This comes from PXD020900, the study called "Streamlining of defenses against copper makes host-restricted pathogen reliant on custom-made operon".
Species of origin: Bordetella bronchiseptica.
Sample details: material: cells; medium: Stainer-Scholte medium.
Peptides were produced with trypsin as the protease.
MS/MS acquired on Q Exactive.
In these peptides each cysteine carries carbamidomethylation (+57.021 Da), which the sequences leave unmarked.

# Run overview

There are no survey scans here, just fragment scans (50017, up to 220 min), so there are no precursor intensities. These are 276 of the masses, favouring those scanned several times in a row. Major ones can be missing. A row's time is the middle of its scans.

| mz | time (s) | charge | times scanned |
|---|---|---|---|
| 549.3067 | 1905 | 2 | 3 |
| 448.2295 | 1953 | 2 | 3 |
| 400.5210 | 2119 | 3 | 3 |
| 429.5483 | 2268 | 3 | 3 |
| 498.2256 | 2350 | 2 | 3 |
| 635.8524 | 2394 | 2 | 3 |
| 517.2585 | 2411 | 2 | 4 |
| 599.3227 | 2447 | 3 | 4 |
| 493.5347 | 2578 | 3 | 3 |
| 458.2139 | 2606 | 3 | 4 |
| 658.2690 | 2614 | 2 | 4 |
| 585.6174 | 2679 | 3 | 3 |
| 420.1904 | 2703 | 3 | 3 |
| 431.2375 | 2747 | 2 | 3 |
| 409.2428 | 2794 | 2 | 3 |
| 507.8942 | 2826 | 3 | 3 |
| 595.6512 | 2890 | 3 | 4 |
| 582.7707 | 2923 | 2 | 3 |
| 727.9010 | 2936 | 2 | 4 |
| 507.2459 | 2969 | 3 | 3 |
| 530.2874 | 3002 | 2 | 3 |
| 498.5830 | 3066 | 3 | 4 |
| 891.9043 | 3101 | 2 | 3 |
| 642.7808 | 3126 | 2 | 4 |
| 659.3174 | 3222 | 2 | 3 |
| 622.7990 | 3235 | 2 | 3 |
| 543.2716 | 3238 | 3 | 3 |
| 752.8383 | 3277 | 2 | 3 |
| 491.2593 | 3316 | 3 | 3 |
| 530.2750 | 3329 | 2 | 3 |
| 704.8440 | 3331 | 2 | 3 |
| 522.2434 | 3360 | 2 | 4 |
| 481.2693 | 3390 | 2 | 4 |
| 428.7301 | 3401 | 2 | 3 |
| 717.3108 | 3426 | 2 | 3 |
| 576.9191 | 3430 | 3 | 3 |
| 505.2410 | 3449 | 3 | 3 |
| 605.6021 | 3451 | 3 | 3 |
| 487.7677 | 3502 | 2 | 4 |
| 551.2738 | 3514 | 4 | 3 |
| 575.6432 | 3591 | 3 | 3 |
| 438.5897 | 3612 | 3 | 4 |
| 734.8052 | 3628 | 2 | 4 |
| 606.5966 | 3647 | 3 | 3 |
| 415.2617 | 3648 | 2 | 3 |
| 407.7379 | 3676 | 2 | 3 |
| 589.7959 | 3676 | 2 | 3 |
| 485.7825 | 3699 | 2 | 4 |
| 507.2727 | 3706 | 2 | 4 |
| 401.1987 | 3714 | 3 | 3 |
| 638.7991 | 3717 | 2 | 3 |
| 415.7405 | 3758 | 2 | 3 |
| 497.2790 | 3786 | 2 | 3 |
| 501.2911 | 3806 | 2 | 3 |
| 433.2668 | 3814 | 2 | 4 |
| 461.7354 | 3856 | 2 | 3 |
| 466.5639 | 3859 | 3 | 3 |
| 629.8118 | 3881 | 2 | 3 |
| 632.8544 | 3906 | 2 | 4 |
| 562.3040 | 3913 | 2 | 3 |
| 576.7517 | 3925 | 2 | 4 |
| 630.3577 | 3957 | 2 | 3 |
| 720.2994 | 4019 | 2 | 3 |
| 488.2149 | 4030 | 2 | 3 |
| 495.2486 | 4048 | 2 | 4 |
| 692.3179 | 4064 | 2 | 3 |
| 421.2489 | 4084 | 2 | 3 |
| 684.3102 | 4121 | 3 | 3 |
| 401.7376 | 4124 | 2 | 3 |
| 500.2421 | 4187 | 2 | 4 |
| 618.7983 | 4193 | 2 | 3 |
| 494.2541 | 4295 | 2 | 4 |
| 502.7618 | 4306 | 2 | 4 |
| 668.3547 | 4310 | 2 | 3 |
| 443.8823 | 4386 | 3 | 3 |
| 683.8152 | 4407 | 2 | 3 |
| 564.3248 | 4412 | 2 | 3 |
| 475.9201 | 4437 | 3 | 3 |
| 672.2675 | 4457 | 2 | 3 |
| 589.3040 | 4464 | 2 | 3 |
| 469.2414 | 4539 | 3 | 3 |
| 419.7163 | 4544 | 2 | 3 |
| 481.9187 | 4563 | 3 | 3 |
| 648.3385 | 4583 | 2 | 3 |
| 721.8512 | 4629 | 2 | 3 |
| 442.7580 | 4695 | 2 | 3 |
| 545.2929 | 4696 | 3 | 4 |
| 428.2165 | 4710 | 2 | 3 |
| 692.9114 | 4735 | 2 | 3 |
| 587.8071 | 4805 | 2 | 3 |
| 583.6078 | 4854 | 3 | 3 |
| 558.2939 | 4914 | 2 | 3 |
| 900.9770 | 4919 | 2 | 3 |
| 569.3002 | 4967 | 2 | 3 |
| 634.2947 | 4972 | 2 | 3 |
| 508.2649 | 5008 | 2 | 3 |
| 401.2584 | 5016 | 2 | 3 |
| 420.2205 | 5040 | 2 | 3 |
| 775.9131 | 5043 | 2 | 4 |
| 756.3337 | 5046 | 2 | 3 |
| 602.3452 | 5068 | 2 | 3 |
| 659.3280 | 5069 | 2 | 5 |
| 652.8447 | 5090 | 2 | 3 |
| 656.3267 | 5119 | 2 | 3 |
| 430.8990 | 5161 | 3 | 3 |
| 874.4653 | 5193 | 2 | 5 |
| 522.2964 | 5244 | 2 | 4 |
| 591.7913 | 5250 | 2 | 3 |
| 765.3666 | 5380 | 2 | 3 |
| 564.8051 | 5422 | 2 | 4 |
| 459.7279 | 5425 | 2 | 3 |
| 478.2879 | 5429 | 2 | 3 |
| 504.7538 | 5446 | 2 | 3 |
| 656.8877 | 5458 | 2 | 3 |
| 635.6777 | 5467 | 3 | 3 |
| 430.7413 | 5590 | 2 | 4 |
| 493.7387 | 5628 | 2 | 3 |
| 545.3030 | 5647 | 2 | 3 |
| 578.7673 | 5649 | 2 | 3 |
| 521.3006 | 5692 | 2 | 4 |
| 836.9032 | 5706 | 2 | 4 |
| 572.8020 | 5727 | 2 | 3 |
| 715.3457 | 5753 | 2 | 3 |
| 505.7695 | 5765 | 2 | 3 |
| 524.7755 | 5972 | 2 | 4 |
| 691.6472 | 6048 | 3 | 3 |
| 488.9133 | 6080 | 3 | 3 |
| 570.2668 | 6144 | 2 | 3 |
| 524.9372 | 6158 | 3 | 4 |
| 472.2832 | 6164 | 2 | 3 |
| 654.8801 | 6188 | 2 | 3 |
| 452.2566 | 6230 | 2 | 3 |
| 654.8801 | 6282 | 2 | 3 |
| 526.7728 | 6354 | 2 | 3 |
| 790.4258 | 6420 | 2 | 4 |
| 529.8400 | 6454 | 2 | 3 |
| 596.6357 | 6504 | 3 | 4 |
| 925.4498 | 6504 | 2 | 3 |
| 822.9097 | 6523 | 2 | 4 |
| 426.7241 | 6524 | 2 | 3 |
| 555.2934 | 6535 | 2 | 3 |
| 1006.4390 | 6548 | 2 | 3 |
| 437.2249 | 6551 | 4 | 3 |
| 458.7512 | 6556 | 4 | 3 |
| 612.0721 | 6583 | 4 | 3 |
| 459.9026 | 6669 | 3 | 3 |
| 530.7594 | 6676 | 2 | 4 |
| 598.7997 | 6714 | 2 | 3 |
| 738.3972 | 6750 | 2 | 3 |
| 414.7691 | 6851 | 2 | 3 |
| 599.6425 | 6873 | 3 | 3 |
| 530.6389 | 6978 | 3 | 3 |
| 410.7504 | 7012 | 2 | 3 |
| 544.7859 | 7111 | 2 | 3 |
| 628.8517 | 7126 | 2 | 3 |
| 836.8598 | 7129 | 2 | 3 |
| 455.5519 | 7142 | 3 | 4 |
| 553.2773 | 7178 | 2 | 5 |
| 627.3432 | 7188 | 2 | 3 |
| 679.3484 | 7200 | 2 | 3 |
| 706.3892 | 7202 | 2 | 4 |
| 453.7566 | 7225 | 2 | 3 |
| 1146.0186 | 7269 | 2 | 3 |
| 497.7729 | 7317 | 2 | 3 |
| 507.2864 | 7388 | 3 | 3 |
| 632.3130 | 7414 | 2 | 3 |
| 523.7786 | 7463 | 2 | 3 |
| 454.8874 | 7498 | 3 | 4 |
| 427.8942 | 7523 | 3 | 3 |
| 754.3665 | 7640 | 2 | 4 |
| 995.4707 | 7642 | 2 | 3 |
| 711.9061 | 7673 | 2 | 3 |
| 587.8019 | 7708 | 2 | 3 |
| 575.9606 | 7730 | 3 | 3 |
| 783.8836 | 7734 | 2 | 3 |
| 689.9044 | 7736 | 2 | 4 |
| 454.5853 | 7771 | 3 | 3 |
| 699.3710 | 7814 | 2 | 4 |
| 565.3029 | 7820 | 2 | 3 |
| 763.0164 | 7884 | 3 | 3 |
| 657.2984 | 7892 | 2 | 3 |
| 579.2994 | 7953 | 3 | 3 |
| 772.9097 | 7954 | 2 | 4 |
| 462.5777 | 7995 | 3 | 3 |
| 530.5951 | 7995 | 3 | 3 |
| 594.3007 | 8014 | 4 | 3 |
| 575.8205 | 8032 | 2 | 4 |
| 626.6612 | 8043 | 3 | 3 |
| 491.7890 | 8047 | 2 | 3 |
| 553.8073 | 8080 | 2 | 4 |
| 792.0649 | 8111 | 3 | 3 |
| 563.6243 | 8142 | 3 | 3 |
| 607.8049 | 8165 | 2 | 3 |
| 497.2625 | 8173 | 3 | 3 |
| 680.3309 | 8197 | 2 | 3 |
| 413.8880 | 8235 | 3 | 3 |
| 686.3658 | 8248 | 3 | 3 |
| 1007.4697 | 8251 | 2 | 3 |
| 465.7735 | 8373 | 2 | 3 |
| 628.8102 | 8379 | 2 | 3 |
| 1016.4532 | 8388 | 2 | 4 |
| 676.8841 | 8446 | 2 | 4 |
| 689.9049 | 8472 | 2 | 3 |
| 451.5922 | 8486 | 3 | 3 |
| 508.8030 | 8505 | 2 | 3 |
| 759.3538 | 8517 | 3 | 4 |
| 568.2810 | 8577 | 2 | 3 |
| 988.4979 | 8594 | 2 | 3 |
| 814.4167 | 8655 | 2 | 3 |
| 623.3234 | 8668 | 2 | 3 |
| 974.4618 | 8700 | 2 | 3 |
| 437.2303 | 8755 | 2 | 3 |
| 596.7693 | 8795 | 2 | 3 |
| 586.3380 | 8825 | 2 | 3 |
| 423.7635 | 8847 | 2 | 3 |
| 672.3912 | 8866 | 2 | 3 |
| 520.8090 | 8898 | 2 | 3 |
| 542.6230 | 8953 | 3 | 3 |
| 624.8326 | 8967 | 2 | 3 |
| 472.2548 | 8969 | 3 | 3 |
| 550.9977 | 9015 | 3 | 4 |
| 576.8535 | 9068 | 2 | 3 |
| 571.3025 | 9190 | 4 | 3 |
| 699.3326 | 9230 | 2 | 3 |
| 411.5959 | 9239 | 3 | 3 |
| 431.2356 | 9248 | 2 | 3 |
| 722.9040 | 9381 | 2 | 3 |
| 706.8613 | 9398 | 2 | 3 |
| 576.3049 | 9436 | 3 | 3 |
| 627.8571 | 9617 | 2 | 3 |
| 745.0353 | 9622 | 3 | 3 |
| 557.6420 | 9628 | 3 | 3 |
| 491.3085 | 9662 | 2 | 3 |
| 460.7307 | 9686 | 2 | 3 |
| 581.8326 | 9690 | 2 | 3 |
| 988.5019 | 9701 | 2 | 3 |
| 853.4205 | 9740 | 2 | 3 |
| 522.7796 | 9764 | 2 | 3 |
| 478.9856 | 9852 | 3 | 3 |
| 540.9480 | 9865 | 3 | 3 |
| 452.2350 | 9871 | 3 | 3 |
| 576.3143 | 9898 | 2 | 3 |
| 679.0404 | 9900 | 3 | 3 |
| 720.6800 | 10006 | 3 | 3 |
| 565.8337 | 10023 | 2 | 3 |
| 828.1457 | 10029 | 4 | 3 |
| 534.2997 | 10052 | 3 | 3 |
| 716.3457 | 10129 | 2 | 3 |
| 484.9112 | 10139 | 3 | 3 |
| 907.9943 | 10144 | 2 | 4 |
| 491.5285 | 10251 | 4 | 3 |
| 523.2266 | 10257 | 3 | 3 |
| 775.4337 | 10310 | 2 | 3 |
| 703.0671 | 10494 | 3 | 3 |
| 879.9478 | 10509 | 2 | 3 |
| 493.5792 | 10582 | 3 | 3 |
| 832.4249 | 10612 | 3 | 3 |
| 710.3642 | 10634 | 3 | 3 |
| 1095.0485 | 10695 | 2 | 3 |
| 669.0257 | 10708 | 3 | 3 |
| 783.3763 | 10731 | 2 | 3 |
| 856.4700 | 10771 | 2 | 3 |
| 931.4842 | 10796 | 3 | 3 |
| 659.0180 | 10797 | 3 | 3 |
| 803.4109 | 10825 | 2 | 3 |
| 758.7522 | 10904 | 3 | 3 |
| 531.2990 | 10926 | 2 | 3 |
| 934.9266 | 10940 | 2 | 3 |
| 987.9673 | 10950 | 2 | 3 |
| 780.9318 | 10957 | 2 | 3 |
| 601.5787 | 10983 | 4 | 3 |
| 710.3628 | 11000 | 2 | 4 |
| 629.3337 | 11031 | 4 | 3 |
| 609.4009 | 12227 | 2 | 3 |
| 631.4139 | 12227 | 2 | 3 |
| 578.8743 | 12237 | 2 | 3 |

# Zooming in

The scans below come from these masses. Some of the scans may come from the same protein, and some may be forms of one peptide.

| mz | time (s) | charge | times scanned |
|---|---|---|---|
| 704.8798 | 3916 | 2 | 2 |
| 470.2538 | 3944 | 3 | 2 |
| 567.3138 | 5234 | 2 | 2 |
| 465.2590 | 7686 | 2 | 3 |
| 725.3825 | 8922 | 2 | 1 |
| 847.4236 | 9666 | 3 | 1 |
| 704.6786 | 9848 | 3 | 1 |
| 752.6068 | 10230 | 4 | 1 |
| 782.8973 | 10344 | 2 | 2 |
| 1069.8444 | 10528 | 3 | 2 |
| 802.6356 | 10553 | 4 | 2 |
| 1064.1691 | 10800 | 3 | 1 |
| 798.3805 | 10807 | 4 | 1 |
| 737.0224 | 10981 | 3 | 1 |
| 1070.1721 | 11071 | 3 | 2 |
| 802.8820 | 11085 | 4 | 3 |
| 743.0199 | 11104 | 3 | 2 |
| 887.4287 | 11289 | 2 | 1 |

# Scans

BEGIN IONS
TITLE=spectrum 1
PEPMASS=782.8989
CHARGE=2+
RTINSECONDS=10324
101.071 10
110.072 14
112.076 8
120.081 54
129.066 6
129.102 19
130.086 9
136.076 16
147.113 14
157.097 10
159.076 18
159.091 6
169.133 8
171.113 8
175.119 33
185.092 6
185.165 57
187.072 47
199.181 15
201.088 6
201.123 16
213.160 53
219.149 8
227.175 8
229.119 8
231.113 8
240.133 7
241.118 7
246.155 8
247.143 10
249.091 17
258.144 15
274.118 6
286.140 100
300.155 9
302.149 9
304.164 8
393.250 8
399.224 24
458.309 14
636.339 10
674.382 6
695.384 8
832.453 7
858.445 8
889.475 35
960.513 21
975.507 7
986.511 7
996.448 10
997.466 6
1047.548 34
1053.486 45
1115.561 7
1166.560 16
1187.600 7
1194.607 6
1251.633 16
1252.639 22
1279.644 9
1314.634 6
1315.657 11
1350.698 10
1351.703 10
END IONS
Plausible peptides:
1) DAVLLGGSTDNEFVK - high
Source protein: Alkyl hydroperoxide reductase C (L490_3592, A0ABR4RPL5)
Peak labels: 286.140 (b3), 120.081 (imm F), 187.072 (b2), 1053.486 (y10), 399.224 (b4), 129.102 (y1-H2O), 159.076 (a2), 1166.560 (y11), 258.144 (a3), 147.113 (y1), 636.339 (y5), 130.086 (y1-NH3), 1279.644 (y12), 393.250 (y3)
Another precursor seems to contribute: IVVGFSAGGTTDVIAR (2+), giving 175.119 (y1), 213.160 (b2), 246.155 (y2), 458.309 (y4), 674.382 (y6), 832.453 (y8), 889.475 (b10), 960.513 (y10), 1047.548 (y11), 1194.607 (y12), 1251.633 (y13), 1350.698 (y14)

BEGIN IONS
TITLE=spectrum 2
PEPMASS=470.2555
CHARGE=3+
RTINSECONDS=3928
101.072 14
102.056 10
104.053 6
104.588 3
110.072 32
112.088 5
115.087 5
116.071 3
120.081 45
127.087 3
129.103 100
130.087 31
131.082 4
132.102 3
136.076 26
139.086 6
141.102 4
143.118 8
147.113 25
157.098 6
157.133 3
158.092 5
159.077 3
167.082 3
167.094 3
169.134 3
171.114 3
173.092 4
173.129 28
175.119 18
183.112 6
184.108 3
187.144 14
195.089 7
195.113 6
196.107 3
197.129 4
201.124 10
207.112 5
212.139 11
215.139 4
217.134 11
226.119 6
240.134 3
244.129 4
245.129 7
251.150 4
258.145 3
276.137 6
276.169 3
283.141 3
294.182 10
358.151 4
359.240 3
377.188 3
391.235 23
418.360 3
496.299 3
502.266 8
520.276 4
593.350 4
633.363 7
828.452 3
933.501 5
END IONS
Plausible peptides:
1) M[+15.9949]KTVGDKLEPFK - high
Source protein: Alkyl hydroperoxide reductase C (L490_3592, A0ABR4RPL5)
Peak labels: 129.103 (y1-H2O), 120.081 (imm F), 130.087 (y1-NH3), 147.113 (y1), 391.235 (y3), 212.139 (b2-CH4SO), 294.182 (y2), 102.056 (imm E), 502.266 (y4-H2O), 633.363 (y5), 276.137 (b2), 104.053 (imm M), 933.501 (y8), 520.276 (y4), 377.188 (b3), 240.134 (int TVG-H2O), 276.169 (y2-H2O), 258.145 (int TVG)

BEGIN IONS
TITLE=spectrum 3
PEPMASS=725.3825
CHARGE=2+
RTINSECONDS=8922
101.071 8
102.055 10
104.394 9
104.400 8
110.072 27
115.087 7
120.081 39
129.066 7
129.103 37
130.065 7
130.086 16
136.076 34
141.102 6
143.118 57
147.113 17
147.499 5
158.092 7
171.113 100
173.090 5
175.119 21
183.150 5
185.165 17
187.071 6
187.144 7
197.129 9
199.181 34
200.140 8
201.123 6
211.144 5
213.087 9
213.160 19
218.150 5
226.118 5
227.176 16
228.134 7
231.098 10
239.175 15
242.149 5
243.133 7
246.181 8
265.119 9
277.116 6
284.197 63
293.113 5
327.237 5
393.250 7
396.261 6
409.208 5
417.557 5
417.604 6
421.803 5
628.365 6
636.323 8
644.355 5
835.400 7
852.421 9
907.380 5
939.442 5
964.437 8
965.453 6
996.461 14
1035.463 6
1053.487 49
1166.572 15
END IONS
Relative to scan 1, the neutral mass is about 115.03 Da lighter. The peaks in common include that scan's y1, y3, y10 and y11. Moved by the same mass: scan 1's b3 to 171.113 (b2 here), b4 to 284.197 (b3 here).
Plausible peptides:
1) AVLLGGSTDNEFVK - high
Source protein: Alkyl hydroperoxide reductase C (L490_3592, A0ABR4RPL5)
Peak labels: 171.113 (b2), 284.197 (b3), 143.118 (a2), 1053.487 (y10), 120.081 (imm F), 129.103 (y1-H2O), 199.181 (int LL-CO), 213.160 (int VL), 147.113 (y1), 185.165 (int VL-CO), 130.086 (y1-NH3), 227.176 (int LL), 1166.572 (y11), 996.461 (y9), 102.055 (imm E), 852.421 (y7), 246.181 (y2), 228.134 (int LGG), 393.250 (y3), 277.116 (int EF), 1035.463 (y10-H2O), 939.442 (y8)

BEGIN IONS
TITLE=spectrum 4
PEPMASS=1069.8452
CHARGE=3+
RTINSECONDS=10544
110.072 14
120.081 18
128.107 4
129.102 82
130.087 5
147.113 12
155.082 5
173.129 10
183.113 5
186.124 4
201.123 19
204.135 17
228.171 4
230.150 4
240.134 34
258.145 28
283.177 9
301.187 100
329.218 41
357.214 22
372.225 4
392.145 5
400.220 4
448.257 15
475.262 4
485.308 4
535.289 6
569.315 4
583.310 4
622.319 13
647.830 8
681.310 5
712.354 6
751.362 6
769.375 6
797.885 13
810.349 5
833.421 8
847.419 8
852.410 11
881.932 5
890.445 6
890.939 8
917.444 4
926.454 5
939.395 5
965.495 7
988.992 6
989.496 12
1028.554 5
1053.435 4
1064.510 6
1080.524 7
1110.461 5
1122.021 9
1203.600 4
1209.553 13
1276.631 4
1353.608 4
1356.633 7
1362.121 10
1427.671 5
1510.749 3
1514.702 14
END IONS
Plausible peptides:
1) VTGVKPGFNQHEENGVSAFEDITESSFPGK - high
Source protein: Alkyl hydroperoxide reductase C (L490_3592, A0ABR4RPL5)
Peak labels: 301.187 (y3), 129.102 (y1-H2O), 329.218 (a4), 240.134 (b3-H2O), 258.145 (b3), 357.214 (b4), 201.123 (b2), 120.081 (imm F), 204.135 (y2), 448.257 (y4), 110.072 (imm H), 1514.702 (y14), 797.885 (b15++), 622.319 (y6), 147.113 (y1), 852.410 (y8), 1362.121 (y25++), 173.129 (a2), 1122.021 (b21++), 283.177 (y3-H2O), 890.939 (b17++), 647.830 (b12++), 847.419 (b16++), 1080.524 (y10), 1356.633 (y12), 965.495 (y9), 535.289 (y5), 712.354 (b13++), 769.375 (b14++), 1064.510 (b20++), 751.362 (y7), 1427.671 (y13), 183.113 (b2-H2O), 1028.554 (b10), 881.932 (b17-H2O++), 681.310 (int PGFNQH), 392.145 (int FED), 926.454 (b18++), 130.087 (y1-NH3), 155.082 (int PG), 228.171 (int VK), 485.308 (b5), 917.444 (b18-H2O++), 1353.608 (y25-NH3++), 583.310 (b11++), 230.150 (a3), 186.124 (y2-H2O)

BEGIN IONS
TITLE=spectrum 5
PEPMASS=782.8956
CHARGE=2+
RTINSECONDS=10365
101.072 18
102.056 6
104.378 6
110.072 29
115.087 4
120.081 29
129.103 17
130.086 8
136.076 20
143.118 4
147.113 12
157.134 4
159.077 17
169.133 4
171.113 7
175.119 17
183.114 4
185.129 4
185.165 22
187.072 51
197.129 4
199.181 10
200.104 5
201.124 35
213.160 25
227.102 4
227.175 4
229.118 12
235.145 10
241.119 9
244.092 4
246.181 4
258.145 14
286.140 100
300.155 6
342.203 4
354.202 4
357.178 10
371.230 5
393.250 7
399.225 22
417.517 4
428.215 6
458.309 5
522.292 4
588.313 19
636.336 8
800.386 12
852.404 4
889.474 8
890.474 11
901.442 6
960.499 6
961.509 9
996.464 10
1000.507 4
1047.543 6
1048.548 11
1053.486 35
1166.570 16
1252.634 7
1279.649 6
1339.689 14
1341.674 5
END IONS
Same precursor as scan 1. Shared peaks include that scan's b3, b4, y1, y3, y5, y10, y11 and y12.
Plausible peptides:
1) DAVLLGGSTDNEFVK - high
Source protein: Alkyl hydroperoxide reductase C (L490_3592, A0ABR4RPL5)
Peak labels: 286.140 (b3), 187.072 (b2), 1053.486 (y10), 120.081 (imm F), 213.160 (int VL), 185.165 (int VL-CO), 399.225 (b4), 129.103 (y1-H2O), 159.077 (a2), 1166.570 (y11), 258.145 (a3), 147.113 (y1), 199.181 (int LL-CO), 996.464 (y9), 636.336 (y5), 130.086 (y1-NH3), 393.250 (y3), 171.113 (int AV), 1279.649 (y12), 102.056 (imm E), 371.230 (a4), 227.175 (int LL), 143.118 (int AV-CO), 244.092 (int NE), 852.404 (y7), 246.181 (y2), 522.292 (y4)

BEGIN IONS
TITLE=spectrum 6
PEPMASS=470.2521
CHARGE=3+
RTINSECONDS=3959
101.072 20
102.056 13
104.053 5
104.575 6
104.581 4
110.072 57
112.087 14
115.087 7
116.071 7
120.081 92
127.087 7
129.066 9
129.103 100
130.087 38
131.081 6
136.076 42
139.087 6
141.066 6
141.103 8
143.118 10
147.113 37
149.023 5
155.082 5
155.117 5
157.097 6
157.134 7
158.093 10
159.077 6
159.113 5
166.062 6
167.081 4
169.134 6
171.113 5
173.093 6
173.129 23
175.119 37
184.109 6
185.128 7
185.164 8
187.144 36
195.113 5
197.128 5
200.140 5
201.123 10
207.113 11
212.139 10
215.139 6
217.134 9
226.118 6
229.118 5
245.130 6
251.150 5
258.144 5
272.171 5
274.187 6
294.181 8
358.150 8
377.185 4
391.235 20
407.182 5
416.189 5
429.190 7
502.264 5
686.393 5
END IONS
Same precursor as scan 2. Recurring here: scan 2's b3, y1, y2 and y3.
Plausible peptides:
1) M[+15.9949]KTVGDKLEPFK - fairly high
Source protein: Alkyl hydroperoxide reductase C (L490_3592, A0ABR4RPL5)
Peak labels: 129.103 (y1-H2O), 120.081 (imm F), 130.087 (y1-NH3), 147.113 (y1), 391.235 (y3), 102.056 (imm E), 212.139 (b2-CH4SO), 294.181 (y2), 104.053 (imm M), 502.264 (y4-H2O), 258.144 (int TVG), 377.185 (b3)

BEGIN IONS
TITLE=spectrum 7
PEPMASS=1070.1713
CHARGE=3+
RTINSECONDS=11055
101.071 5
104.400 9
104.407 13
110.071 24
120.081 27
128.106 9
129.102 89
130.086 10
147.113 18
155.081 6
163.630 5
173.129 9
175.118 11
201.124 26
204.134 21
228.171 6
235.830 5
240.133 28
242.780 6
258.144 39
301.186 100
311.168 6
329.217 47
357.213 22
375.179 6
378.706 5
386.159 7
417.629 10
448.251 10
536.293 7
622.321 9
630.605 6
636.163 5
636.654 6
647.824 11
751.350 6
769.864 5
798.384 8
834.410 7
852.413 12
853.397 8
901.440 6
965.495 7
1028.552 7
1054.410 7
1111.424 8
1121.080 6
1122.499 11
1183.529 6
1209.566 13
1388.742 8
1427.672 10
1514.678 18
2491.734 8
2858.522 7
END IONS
Against scan 4, the neutral mass is about 0.98 Da heavier. The peaks in common include scan 4's y3, y4, y6, y7, y8, y9, y13 and y14. Moved by the same mass, divided by the ion's charge: that scan's b14++ to 769.864, b15++ to 798.384, b21++ to 1122.499.
Plausible peptides:
1) VTGVKPGFNQHEEN[+0.9840]GVSAFEDITESSFPGK - fairly high
Source protein: Alkyl hydroperoxide reductase C (L490_3592, A0ABR4RPL5)
Peak labels: 301.186 (y3), 129.102 (y1-H2O), 329.217 (a4), 258.144 (b3), 240.133 (b3-H2O), 120.081 (imm F), 201.124 (b2), 110.071 (imm H), 357.213 (b4), 204.134 (y2), 1514.678 (y14), 147.113 (y1), 1209.566 (y11), 852.413 (y8), 647.824 (b12++), 1122.499 (b21++), 448.251 (y4), 130.086 (y1-NH3), 1427.672 (y13), 173.129 (a2), 622.321 (y6), 798.384 (b15++), 834.410 (y8-H2O), 965.495 (y9), 1028.552 (b10), 228.171 (int VK), 155.081 (int PG), 751.350 (y7), 101.071 (imm Q), 769.864 (b14++)

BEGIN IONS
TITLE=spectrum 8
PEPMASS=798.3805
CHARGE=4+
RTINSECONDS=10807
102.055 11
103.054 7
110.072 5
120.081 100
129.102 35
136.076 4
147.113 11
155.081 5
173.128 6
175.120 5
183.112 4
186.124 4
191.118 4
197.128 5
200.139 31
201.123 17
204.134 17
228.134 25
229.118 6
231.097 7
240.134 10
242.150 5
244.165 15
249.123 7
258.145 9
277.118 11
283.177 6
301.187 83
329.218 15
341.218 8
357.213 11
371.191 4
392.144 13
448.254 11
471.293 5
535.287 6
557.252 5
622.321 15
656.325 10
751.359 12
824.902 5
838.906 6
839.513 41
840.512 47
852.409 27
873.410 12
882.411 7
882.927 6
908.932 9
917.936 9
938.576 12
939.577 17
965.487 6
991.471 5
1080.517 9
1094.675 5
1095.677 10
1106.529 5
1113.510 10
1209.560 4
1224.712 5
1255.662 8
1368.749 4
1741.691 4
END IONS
Plausible peptides:
1) VTGVKPGFN[-17.0265]QHEENGVSAFEDITESSFPGK - very low
2) VTGVKPGFNQHEEN[-17.0265]GVSAFEDITESSFPGK - very low
Localization is not certain.
Source protein: Alkyl hydroperoxide reductase C (L490_3592, A0ABR4RPL5), if the peptide is right
Peak labels for the first candidate: 120.081 (imm F), 301.187 (y3), 129.102 (y1-H2O), 852.409 (y8), 201.123 (b2), 204.134 (y2), 622.321 (y6), 329.218 (a4), 392.144 (int FED), 751.359 (y7), 873.410 (b17-H2O++), 147.113 (y1), 448.254 (y4), 357.213 (b4), 102.055 (imm E), 277.118 (int FE), 1113.510 (b21++), 240.134 (b3-H2O), 908.932 (b18-H2O++), 258.145 (b3), 917.936 (b18++), 1080.517 (y10), 249.123 (int FE-CO), 882.411 (b17++), 231.097 (int TE), 838.906 (b16++), 965.487 (y9), 173.128 (a2), 229.118 (int DI), 535.287 (y5), 283.177 (y3-H2O), 110.072 (imm H), 991.471 (b19++), 155.081 (int PG), 183.112 (b2-H2O), 1209.560 (y11), 186.124 (y2-H2O)

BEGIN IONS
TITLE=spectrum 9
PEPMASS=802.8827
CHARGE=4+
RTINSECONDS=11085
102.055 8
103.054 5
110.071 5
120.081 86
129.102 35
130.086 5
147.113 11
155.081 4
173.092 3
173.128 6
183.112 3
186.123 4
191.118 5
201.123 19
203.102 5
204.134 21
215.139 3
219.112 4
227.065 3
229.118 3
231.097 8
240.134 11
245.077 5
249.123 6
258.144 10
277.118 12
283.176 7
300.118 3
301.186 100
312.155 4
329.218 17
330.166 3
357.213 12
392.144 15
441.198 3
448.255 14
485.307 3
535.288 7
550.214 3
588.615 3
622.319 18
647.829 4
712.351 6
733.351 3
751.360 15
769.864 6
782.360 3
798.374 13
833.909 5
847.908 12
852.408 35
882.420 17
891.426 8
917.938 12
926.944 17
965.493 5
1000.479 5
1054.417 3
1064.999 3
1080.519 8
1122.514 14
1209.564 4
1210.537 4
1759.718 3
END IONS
Same neutral mass as scan 7, in a different charge state. Shared peaks include that scan's y2, y3, y4, y6, y7, y8, y9 and y11.
Plausible peptides:
1) VTGVKPGFNQHEEN[+0.9840]GVSAFEDITESSFPGK - high
Source protein: Alkyl hydroperoxide reductase C (L490_3592, A0ABR4RPL5)
Peak labels: 301.186 (y3), 120.081 (imm F), 852.408 (y8), 129.102 (y1-H2O), 204.134 (y2), 201.123 (b2), 622.319 (y6), 329.218 (a4), 926.944 (b18++), 882.420 (b17-H2O++), 751.360 (y7), 392.144 (int FED), 1122.514 (b21++), 448.255 (y4), 798.374 (b15++), 357.213 (b4), 847.908 (b16++), 917.938 (b18-H2O++), 277.118 (int FE), 240.134 (b3-H2O), 147.113 (y1), 258.144 (b3), 102.055 (imm E), 891.426 (b17++), 1080.519 (y10), 231.097 (int TE), 283.176 (y3-H2O), 535.288 (y5), 712.351 (b13++), 769.864 (b14++), 173.128 (a2), 249.123 (int FE-CO), 191.118 (int AF-CO), 1000.479 (b19++), 203.102 (int TE-CO), 110.071 (imm H), 965.493 (y9), 245.077 (int EN[+0.9840]), 130.086 (y1-NH3), 1209.564 (y11), 186.123 (y2-H2O), 219.112 (int AF), 312.155 (int DIT-H2O), 155.081 (int PG), 647.829 (b12++), 485.307 (b5), 1064.999 (b20++), 227.065 (int EN[+0.9840]-H2O), 330.166 (int DIT), 733.351 (y7-H2O), 183.112 (b2-H2O), 215.139 (int IT), 229.118 (int DI)

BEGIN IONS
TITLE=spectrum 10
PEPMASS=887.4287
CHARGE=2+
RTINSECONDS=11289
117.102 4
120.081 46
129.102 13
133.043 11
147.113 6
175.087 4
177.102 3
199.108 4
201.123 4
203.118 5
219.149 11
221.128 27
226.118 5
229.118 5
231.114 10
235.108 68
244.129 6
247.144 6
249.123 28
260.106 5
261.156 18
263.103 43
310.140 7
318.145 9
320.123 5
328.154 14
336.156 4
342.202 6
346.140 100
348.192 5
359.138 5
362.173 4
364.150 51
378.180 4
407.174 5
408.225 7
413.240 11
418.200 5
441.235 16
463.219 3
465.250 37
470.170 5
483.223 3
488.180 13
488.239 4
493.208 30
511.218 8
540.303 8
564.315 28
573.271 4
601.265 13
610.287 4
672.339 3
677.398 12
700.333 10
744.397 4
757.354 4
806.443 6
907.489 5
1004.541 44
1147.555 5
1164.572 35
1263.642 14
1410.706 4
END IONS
Plausible peptides:
1) DFTFVCPTEIVGFNK - high
Source protein: Alkyl hydroperoxide reductase C (L490_3592, A0ABR4RPL5)
Peak labels: 346.140 (b3-H2O), 235.108 (a2), 364.150 (b3), 120.081 (imm F), 1004.541 (y9), 263.103 (b2), 465.250 (y4), 1164.572 (y10), 493.208 (b4-H2O), 249.123 (int FT), 564.315 (y5), 221.128 (int FT-CO), 261.156 (y2), 441.235 (int PTEI), 1263.642 (y11), 129.102 (y1-H2O), 488.180 (int CPTE), 677.398 (y6), 133.043 (imm C(cam)), 219.149 (int FV-CO), 231.114 (int FT-H2O), 511.218 (b4), 540.303 (int PTEIV), 408.225 (y3), 806.443 (y7), 147.113 (y1), 342.202 (int EIV), 244.129 (y2-NH3), 247.144 (int FV), 907.489 (y8), 359.138 (int CPT), 260.106 (int VC), 348.192 (int TFV), 1147.555 (y10-NH3), 407.174 (int FVC), 610.287 (b5), 199.108 (int PT), 336.156 (a3), 1410.706 (y12), 483.223 (a4)

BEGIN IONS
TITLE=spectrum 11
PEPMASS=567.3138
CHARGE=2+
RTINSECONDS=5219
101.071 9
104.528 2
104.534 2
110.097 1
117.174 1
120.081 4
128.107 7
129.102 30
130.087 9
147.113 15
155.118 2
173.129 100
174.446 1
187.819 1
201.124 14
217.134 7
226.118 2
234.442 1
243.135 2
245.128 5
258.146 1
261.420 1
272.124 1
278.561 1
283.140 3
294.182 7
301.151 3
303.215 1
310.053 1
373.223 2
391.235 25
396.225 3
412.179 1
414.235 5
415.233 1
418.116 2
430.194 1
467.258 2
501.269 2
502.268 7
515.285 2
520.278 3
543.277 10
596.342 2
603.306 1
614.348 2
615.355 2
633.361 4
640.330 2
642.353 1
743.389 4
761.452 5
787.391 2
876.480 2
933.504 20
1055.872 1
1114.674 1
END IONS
Relative to scan 6, the neutral mass is about 275.12 Da lighter. The peaks in common include scan 6's y1, y2 and y3.
Plausible peptides:
1) TVGDKLEPFK - high
Source protein: Alkyl hydroperoxide reductase C (L490_3592, A0ABR4RPL5)
Peak labels: 173.129 (a2), 129.102 (y1-H2O), 391.235 (y3), 933.504 (y8), 147.113 (y1), 201.124 (b2), 130.087 (y1-NH3), 294.182 (y2), 502.268 (y4-H2O), 217.134 (int PF-CO), 414.235 (int GDKL), 761.452 (y6), 245.128 (int PF), 633.361 (y5), 120.081 (imm F), 743.389 (b7), 520.278 (y4), 301.151 (int GDK), 876.480 (y7), 243.135 (int LE), 467.258 (y8++), 501.269 (b5), 615.355 (y5-H2O), 596.342 (b6-H2O), 373.223 (y3-H2O), 614.348 (b6), 258.146 (b3), 272.124 (int VGD)

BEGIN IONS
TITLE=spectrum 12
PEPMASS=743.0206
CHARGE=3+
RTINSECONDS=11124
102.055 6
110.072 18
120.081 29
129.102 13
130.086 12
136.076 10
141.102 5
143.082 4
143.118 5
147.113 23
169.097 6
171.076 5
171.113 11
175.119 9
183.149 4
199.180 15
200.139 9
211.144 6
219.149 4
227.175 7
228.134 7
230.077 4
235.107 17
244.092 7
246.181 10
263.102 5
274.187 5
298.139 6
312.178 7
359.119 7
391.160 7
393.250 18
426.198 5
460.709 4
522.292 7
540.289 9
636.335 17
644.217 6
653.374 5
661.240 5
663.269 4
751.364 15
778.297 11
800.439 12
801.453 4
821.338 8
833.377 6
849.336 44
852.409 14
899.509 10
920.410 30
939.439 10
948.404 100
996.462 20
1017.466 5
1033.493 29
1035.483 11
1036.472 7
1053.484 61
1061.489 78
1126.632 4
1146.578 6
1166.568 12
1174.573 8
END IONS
Relative to scan 1, this peptide measures about 662.26 Da heavier. Recurring here: that scan's y1, y3, y5, y10 and y11. Shifted by that mass: that scan's b2 to 849.336 (b7 here), b3 to 948.404 (b8 here), b4 to 1061.489 (b9 here).
Plausible peptides:
1) DFEDRDAVLLGGSTDNEFVK - high
Source protein: Alkyl hydroperoxide reductase C (L490_3592, A0ABR4RPL5)
Peak labels: 948.404 (b8), 1061.489 (b9), 1053.484 (y10), 849.336 (b7), 920.410 (a8), 120.081 (imm F), 1033.493 (a9), 147.113 (y1), 996.462 (y9), 393.250 (y3), 235.107 (a2), 636.335 (y5), 199.180 (int LL-CO), 751.364 (y6), 852.409 (y7), 129.102 (y1-H2O), 130.086 (y1-NH3), 1166.568 (y11), 171.113 (int AV), 778.297 (b6), 246.181 (y2), 939.439 (y8), 1174.573 (b10), 821.338 (a7), 244.092 (int NE), 228.134 (int LGG), 522.292 (y4), 227.175 (int LL), 359.119 (int DNE), 391.160 (int NEF), 1146.578 (a10), 102.055 (imm E), 143.118 (int AV-CO), 263.102 (b2), 230.077 (int DN), 663.269 (b5)

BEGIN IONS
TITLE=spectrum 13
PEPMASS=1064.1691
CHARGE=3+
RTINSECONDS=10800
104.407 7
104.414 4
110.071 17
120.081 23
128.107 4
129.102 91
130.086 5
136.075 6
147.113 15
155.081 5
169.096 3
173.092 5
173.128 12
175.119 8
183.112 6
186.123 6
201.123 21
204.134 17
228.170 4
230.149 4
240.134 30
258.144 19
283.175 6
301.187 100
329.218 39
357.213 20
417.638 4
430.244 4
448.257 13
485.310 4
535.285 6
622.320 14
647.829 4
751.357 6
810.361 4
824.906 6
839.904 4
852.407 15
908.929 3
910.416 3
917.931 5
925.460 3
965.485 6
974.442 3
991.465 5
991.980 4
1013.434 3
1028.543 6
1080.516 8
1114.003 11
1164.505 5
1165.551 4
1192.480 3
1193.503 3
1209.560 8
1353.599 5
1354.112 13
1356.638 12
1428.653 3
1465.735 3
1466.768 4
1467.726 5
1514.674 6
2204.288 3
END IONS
Against scan 4, the neutral mass is about 17.03 Da lighter. Shared peaks include that scan's y5, y6, y7, y8, y9, y10, y12 and y14. Shifted by that mass, divided by the ion's charge: scan 4's b18++ to 917.931, y25++ to 1353.599.
Plausible peptides:
1) VTGVKPGFNQHEEN[-17.0265]GVSAFEDITESSFPGK - medium
Source protein: Alkyl hydroperoxide reductase C (L490_3592, A0ABR4RPL5), if the peptide is right
Peak labels: 301.187 (y3), 129.102 (y1-H2O), 329.218 (a4), 240.134 (b3-H2O), 120.081 (imm F), 201.123 (b2), 357.213 (b4), 258.144 (b3), 110.071 (imm H), 204.134 (y2), 852.407 (y8), 147.113 (y1), 622.320 (y6), 1354.112 (y25++ isotope), 448.257 (y4), 1356.638 (y12), 173.128 (a2), 1209.560 (y11), 1080.516 (y10), 965.485 (y9), 283.175 (b6-NH3++), 535.285 (y5), 1514.674 (y14), 751.357 (y7), 1028.543 (b10), 186.123 (y2-H2O), 183.112 (b2-H2O), 155.081 (int PG), 917.931 (b18++), 991.465 (b19++), 130.086 (y1-NH3), 1353.599 (y25++), 228.170 (int VK), 485.310 (b5), 230.149 (a3), 647.829 (b12++), 430.244 (y4-H2O), 1013.434 (y19++), 908.929 (b18-H2O++)

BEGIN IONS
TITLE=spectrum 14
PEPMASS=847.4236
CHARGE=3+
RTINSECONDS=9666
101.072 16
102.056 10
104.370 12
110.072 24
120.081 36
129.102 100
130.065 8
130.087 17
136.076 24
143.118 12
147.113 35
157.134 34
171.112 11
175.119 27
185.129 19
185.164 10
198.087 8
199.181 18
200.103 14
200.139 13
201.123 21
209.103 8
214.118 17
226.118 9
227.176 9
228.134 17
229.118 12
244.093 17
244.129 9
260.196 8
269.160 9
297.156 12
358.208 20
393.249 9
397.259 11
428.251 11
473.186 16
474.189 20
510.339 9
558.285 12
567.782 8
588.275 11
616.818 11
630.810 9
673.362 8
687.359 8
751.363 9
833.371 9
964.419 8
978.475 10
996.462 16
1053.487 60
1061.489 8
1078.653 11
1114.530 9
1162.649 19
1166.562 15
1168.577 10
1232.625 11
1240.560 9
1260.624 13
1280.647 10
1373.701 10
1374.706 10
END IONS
Plausible peptides:
1) LAKDFEDRDAVLLGGSTDNEFVK via the M+1 peak - fairly high
Source protein: Alkyl hydroperoxide reductase C (L490_3592, A0ABR4RPL5)
Peak labels: 129.102 (y1-H2O), 1053.487 (y10), 120.081 (imm F), 147.113 (y1), 157.134 (a2), 185.129 (b2), 228.134 (int LGG), 130.087 (y1-NH3), 996.462 (y9), 1166.562 (y11), 1260.624 (b11), 558.285 (b5-NH3), 428.251 (b4), 1232.625 (a11), 102.056 (imm E), 1374.706 (b12 isotope), 1373.701 (b12), 630.810 (b11++), 393.249 (y3), 751.363 (y6), 687.359 (b12++)

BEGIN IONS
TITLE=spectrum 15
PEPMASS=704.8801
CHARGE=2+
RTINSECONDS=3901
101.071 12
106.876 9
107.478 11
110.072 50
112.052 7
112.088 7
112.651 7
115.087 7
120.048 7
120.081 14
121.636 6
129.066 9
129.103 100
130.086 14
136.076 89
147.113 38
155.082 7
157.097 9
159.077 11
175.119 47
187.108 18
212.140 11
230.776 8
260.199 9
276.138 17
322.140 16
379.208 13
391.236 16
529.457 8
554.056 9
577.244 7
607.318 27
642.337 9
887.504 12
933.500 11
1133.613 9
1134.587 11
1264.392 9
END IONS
The same neutral mass as scan 2, in a different charge state and at about the same time. The peaks in common include scan 2's b2, y1, y3 and y8.
Plausible peptides:
1) M[+15.9949]KTVGDKLEPFK - fairly high
Source protein: Alkyl hydroperoxide reductase C (L490_3592, A0ABR4RPL5)
Peak labels: 129.103 (y1-H2O), 147.113 (y1), 276.138 (b2), 391.236 (y3), 120.081 (imm F), 130.086 (y1-NH3), 933.500 (y8), 212.140 (b2-CH4SO), 1133.613 (y10), 120.048 (a1)

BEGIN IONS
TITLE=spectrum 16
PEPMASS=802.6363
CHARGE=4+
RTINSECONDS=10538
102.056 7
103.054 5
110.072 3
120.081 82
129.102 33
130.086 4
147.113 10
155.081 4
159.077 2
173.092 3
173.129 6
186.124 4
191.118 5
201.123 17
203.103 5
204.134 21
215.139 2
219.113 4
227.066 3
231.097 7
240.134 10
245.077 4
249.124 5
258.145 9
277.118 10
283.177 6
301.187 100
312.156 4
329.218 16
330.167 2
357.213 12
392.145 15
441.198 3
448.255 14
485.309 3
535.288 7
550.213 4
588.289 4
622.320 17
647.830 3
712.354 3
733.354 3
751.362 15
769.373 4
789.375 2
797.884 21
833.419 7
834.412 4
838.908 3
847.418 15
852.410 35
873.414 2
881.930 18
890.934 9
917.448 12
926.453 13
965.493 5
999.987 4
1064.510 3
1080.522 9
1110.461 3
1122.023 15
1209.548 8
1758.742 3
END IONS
The same neutral mass as scan 4, in a different charge state and at about the same time. Shared peaks include that scan's y3, y4, y5, y6, y7, y8, y9 and y10.
Plausible peptides:
1) VTGVKPGFNQHEENGVSAFEDITESSFPGK - high
Source protein: Alkyl hydroperoxide reductase C (L490_3592, A0ABR4RPL5)
Peak labels: 301.187 (y3), 120.081 (imm F), 852.410 (y8), 129.102 (y1-H2O), 797.884 (b15++), 204.134 (y2), 881.930 (b17-H2O++), 201.123 (b2), 622.320 (y6), 329.218 (a4), 1122.023 (b21++), 847.418 (b16++), 392.145 (int FED), 751.362 (y7), 448.255 (y4), 926.453 (b18++), 917.448 (b18-H2O++), 357.213 (b4), 277.118 (int FE), 147.113 (y1), 240.134 (b3-H2O), 1080.522 (y10), 258.145 (b3), 890.934 (b17++), 102.056 (imm E), 231.097 (int TE), 535.288 (y5), 283.177 (y3-H2O), 173.129 (a2), 249.124 (int FE-CO), 965.493 (y9), 203.103 (int TE-CO), 191.118 (int AF-CO), 769.373 (b14++), 245.077 (int ED), 186.124 (y2-H2O), 219.113 (int AF), 999.987 (b19++), 130.086 (y1-NH3), 312.156 (int DIT-H2O), 155.081 (int PG), 485.309 (b5), 1064.510 (b20++), 712.354 (b13++), 838.908 (b16-NH3++), 110.072 (imm H), 733.354 (y7-H2O), 647.830 (b12++), 227.066 (int ED-H2O), 330.167 (int DIT), 215.139 (int IT), 159.077 (int TG), 789.375 (b15-NH3++)

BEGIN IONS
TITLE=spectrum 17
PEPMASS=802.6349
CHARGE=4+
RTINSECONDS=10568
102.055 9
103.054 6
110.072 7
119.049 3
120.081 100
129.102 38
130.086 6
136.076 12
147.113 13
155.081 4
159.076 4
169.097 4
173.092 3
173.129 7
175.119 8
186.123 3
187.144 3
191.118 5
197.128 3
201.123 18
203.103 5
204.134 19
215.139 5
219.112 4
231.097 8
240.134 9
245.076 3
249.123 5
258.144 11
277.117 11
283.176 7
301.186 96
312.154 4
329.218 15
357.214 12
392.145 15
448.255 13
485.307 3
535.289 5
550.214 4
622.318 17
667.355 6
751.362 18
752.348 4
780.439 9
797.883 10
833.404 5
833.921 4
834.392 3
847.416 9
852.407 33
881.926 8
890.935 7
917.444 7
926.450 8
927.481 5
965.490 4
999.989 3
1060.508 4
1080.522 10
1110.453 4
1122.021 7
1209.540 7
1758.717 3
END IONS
Same neutral mass as scan 4, in a different charge state and at about the same time. The peaks in common include that scan's y3, y4, y5, y6, y7, y8, y9 and y10.
Plausible peptides:
1) VTGVKPGFNQHEENGVSAFEDITESSFPGK - high
Source protein: Alkyl hydroperoxide reductase C (L490_3592, A0ABR4RPL5)
Peak labels: 120.081 (imm F), 301.186 (y3), 129.102 (y1-H2O), 852.407 (y8), 204.134 (y2), 201.123 (b2), 751.362 (y7), 622.318 (y6), 329.218 (a4), 392.145 (int FED), 448.255 (y4), 147.113 (y1), 357.214 (b4), 277.117 (int FE), 258.144 (b3), 797.883 (b15++), 1080.522 (y10), 847.416 (b16++), 102.055 (imm E), 240.134 (b3-H2O), 231.097 (int TE), 881.926 (b17-H2O++), 926.450 (b18++), 1122.021 (b21++), 173.129 (a2), 283.176 (y3-H2O), 890.935 (b17++), 110.072 (imm H), 917.444 (b18-H2O++), 130.086 (y1-NH3), 535.289 (y5), 215.139 (int IT), 249.123 (int FE-CO), 203.103 (int TE-CO), 191.118 (int AF-CO), 965.490 (y9), 219.112 (int AF), 155.081 (int PG), 159.076 (int TG), 245.076 (int ED), 834.392 (y8-H2O), 187.144 (int IT-CO), 186.123 (y2-H2O), 999.989 (b19++), 485.307 (b5), 197.128 (int IT-H2O)

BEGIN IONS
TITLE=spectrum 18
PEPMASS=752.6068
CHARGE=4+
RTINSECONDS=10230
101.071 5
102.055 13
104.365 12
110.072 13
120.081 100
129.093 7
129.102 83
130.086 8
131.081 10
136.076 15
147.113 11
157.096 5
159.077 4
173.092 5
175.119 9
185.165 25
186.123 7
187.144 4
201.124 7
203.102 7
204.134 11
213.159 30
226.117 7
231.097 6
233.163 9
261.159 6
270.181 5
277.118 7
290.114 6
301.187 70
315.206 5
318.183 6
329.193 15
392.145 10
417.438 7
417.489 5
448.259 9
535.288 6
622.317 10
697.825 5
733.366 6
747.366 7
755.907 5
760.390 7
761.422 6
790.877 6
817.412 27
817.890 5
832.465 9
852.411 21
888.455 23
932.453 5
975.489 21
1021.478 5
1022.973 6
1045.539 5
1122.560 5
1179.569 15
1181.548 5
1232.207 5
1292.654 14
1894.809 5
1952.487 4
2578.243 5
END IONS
Relative to scan 17, this peptide measures about 200.11 Da lighter. The peaks in common include scan 17's y1, y2, y3, y4, y5, y6 and y8. Shifted by that mass, divided by the ion's charge: that scan's b4 to 157.096 (b2 here), b15++ to 697.825 (b13++ here), b16++ to 747.366 (b14++ here), b17++ to 790.877 (b15++ here).
Plausible peptides:
1) GVKPGFNQHEENGVSAFEDITESSFPGK - fairly high
Source protein: Alkyl hydroperoxide reductase C (L490_3592, A0ABR4RPL5)
Peak labels: 120.081 (imm F), 129.102 (a2), 301.187 (y3), 852.411 (y8), 110.072 (imm H), 102.055 (imm E), 147.113 (y1), 204.134 (y2), 392.145 (int FED), 622.317 (y6), 131.081 (int SA-CO), 448.259 (y4), 130.086 (y1-NH3), 203.102 (int TE-CO), 747.366 (b14++), 277.118 (int FE), 186.123 (y2-H2O), 535.288 (y5), 790.877 (b15++), 231.097 (int TE), 697.825 (b13++), 817.890 (b16-NH3++), 157.096 (b2), 101.071 (imm Q), 159.077 (int SA)

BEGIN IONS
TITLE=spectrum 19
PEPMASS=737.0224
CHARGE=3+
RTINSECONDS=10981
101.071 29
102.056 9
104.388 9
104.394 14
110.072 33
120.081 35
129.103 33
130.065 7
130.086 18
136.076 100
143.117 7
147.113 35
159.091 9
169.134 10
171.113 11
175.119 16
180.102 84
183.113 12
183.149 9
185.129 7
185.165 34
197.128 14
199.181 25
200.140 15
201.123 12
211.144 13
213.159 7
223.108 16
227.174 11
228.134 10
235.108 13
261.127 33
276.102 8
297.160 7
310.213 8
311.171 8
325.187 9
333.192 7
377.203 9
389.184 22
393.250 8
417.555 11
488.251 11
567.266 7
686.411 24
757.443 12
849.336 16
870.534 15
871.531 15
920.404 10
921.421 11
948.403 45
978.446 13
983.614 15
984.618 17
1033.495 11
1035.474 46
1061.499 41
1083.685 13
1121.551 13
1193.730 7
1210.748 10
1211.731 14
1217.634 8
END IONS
Plausible peptides:
1) DFEDRDAVLLGGSTD[-18.0106]NEFVK - very low
2) DFEDRDAVLLGGSTDNE[-18.0106]FVK - very low
Localization is not certain.
Source protein: Alkyl hydroperoxide reductase C (L490_3592, A0ABR4RPL5), if the peptide is right
Peak labels for the first candidate: 1035.474 (y10), 948.403 (b8), 1061.499 (b9), 147.113 (y1), 120.081 (imm F), 129.103 (y1-H2O), 130.086 (y1-NH3), 849.336 (b7), 197.128 (y3++), 978.446 (y9), 235.108 (a2), 1033.495 (a9), 921.421 (y8), 920.404 (a8), 228.134 (int LGG), 102.056 (imm E), 393.250 (y3)

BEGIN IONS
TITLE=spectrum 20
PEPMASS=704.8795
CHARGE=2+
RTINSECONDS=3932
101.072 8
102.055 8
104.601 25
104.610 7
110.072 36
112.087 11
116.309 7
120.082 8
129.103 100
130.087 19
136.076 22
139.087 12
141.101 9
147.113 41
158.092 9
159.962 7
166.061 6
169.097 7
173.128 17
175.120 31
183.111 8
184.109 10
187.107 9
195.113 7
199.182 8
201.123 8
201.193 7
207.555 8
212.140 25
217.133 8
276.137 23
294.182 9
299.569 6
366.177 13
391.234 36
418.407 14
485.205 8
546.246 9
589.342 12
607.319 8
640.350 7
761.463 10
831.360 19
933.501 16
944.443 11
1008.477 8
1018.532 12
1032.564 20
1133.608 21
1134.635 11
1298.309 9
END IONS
The same neutral mass as scan 2, at another charge and at about the same time. The peaks in common include that scan's b2, y1, y2, y3 and y8.
Plausible peptides:
1) M[+15.9949]KTVGDKLEPFK - high
Source protein: Alkyl hydroperoxide reductase C (L490_3592, A0ABR4RPL5)
Peak labels: 129.103 (y1-H2O), 147.113 (y1), 391.234 (y3), 212.140 (b2-CH4SO), 276.137 (b2), 1133.608 (y10), 1032.564 (y9), 130.087 (y1-NH3), 933.501 (y8), 1018.532 (b9), 761.463 (y6), 294.182 (y2), 120.082 (imm F), 102.055 (imm E)

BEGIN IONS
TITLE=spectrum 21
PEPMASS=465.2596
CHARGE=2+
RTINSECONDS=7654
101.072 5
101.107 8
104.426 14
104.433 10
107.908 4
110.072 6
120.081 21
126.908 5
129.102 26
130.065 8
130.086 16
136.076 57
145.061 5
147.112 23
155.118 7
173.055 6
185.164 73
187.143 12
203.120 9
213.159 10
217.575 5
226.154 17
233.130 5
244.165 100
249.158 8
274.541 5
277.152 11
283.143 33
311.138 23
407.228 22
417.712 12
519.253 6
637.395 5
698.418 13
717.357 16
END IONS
Plausible peptides:
1) VIYFYPK - fairly high
2) VLYFYPK - very low
Mass alone cannot separate the I and L versions.
Source protein: Alkyl hydroperoxide reductase C (L490_3592, A0ABR4RPL5)
Peak labels for the first candidate: 244.165 (y2), 185.164 (a2), 136.076 (imm Y), 283.143 (int YF-CO), 129.102 (y1-H2O), 311.138 (int YF), 147.112 (y1), 407.228 (y3), 120.081 (imm F), 226.154 (y2-H2O), 130.086 (y1-NH3), 717.357 (y5), 277.152 (int IY), 213.159 (b2), 249.158 (int IY-CO), 101.107 (imm K)

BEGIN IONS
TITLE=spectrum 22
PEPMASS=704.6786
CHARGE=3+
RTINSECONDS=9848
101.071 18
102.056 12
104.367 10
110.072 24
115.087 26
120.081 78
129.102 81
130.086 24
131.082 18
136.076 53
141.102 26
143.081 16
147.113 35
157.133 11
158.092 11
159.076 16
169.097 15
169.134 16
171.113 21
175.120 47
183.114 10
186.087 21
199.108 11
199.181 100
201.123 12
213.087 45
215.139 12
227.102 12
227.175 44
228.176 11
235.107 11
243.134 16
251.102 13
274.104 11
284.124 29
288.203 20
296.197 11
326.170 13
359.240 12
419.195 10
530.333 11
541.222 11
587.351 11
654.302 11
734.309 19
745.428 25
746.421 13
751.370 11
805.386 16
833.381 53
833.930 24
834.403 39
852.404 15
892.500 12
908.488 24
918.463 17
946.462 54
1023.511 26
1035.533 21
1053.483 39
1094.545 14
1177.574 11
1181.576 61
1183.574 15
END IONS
Against scan 12, this peptide measures about 115.03 Da lighter. Recurring here: that scan's y1, y6, y7 and y10. Shifted by that mass: that scan's b7 to 734.309 (b6 here), b8 to 833.381 (b7 here), b9 to 946.462 (b8 here).
Plausible peptides:
1) FEDRDAVLLGGSTDNEFVK - fairly high
Source protein: Alkyl hydroperoxide reductase C (L490_3592, A0ABR4RPL5)
Peak labels: 129.102 (y1-H2O), 120.081 (imm F), 946.462 (b8), 833.381 (b7), 1053.483 (y10), 834.403 (y7-H2O), 147.113 (y1), 130.086 (y1-NH3), 734.309 (b6), 918.463 (y17++), 805.386 (a7), 852.404 (y7), 102.056 (imm E), 751.370 (y6)

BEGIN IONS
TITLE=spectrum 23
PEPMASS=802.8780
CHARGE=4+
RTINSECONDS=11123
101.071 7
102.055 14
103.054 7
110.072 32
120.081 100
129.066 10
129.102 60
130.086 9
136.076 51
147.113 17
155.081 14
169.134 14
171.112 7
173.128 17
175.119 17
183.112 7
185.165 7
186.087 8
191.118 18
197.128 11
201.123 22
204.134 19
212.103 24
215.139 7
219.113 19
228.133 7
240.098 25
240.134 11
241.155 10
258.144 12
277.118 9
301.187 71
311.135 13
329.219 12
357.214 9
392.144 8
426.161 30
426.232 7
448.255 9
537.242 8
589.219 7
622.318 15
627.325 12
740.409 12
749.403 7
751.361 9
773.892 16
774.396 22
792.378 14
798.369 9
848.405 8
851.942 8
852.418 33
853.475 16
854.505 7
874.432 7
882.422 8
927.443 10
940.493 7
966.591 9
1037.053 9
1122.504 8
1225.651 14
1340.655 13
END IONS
Same neutral mass as scan 7, at another charge. The peaks in common include scan 7's b15++, b21++, y1, y2, y3, y4, y6 and y7.
Plausible peptides:
1) VTGVKPGFNQHEEN[+0.9840]GVSAFEDITESSFPGK - medium
2) VTGVKPGFN[+0.9840]QHEENGVSAFEDITESSFPGK - very low
3) VTGVKPGFNQ[+0.9840]HEENGVSAFEDITESSFPGK - very low
Localization is not certain.
Source protein: Alkyl hydroperoxide reductase C (L490_3592, A0ABR4RPL5)
Peak labels for the first candidate: 120.081 (imm F), 301.187 (y3), 129.102 (y1-H2O), 110.072 (imm H), 201.123 (b2), 219.113 (int AF), 204.134 (y2), 191.118 (int AF-CO), 147.113 (y1), 173.128 (a2), 622.318 (y6), 155.081 (int PG), 102.055 (imm E), 258.144 (b3), 329.219 (a4), 240.134 (b3-H2O), 197.128 (int IT-H2O), 751.361 (y7), 277.118 (int FE), 130.086 (y1-NH3), 798.369 (b15++), 357.214 (b4), 448.255 (y4), 392.144 (int FED), 882.422 (b17-H2O++), 1122.504 (b21++), 215.139 (int IT), 101.071 (imm Q), 183.112 (b2-H2O)

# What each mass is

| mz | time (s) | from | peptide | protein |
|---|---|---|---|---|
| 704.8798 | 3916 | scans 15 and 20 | M[+15.9949]KTVGDKLEPFK | Alkyl hydroperoxide reductase C (A0ABR4RPL5) |
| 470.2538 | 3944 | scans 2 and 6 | M[+15.9949]KTVGDKLEPFK | Alkyl hydroperoxide reductase C (A0ABR4RPL5) |
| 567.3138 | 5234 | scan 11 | TVGDKLEPFK | Alkyl hydroperoxide reductase C (A0ABR4RPL5) |
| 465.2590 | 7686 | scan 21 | VIYFYPK | Alkyl hydroperoxide reductase C (A0ABR4RPL5) |
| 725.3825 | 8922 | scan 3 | AVLLGGSTDNEFVK | Alkyl hydroperoxide reductase C (A0ABR4RPL5) |
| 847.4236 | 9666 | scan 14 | LAKDFEDRDAVLLGGSTDNEFVK via the M+1 peak | Alkyl hydroperoxide reductase C (A0ABR4RPL5) |
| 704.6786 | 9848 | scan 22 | FEDRDAVLLGGSTDNEFVK | Alkyl hydroperoxide reductase C (A0ABR4RPL5) |
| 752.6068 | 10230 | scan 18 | GVKPGFNQHEENGVSAFEDITESSFPGK | Alkyl hydroperoxide reductase C (A0ABR4RPL5) |
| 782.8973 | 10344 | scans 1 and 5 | DAVLLGGSTDNEFVK | Alkyl hydroperoxide reductase C (A0ABR4RPL5) |
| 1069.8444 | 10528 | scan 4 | VTGVKPGFNQHEENGVSAFEDITESSFPGK | Alkyl hydroperoxide reductase C (A0ABR4RPL5) |
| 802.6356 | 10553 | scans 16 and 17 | VTGVKPGFNQHEENGVSAFEDITESSFPGK | Alkyl hydroperoxide reductase C (A0ABR4RPL5) |
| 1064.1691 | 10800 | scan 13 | VTGVKPGFNQHEEN[-17.0265]GVSAFEDITESSFPGK (uncertain) | Alkyl hydroperoxide reductase C (A0ABR4RPL5), if the peptide is right |
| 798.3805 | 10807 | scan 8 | VTGVKPGFN[-17.0265]QHEENGVSAFEDITESSFPGK (only a guess) | Alkyl hydroperoxide reductase C (A0ABR4RPL5), if the peptide is right |
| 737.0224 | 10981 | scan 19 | DFEDRDAVLLGGSTD[-18.0106]NEFVK (only a guess) | Alkyl hydroperoxide reductase C (A0ABR4RPL5), if the peptide is right |
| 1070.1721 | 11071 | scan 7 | VTGVKPGFNQHEEN[+0.9840]GVSAFEDITESSFPGK | Alkyl hydroperoxide reductase C (A0ABR4RPL5) |
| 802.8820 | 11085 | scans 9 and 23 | VTGVKPGFNQHEEN[+0.9840]GVSAFEDITESSFPGK | Alkyl hydroperoxide reductase C (A0ABR4RPL5) |
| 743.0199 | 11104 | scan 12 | DFEDRDAVLLGGSTDNEFVK | Alkyl hydroperoxide reductase C (A0ABR4RPL5) |
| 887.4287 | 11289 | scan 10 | DFTFVCPTEIVGFNK | Alkyl hydroperoxide reductase C (A0ABR4RPL5) |

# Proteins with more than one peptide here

- Scans 1, 2, 3, 4, 5, 6, 7, 9, 10, 11, 12, 14, 15, 16, 17, 18, 20, 21, 22 and 23: 11 peptides of Alkyl hydroperoxide reductase C (L490_3592, A0ABR4RPL5). These scans cover residues 1-42 and 45-89 of its 182 residues. Scans 8, 13 and 19 may belong here too.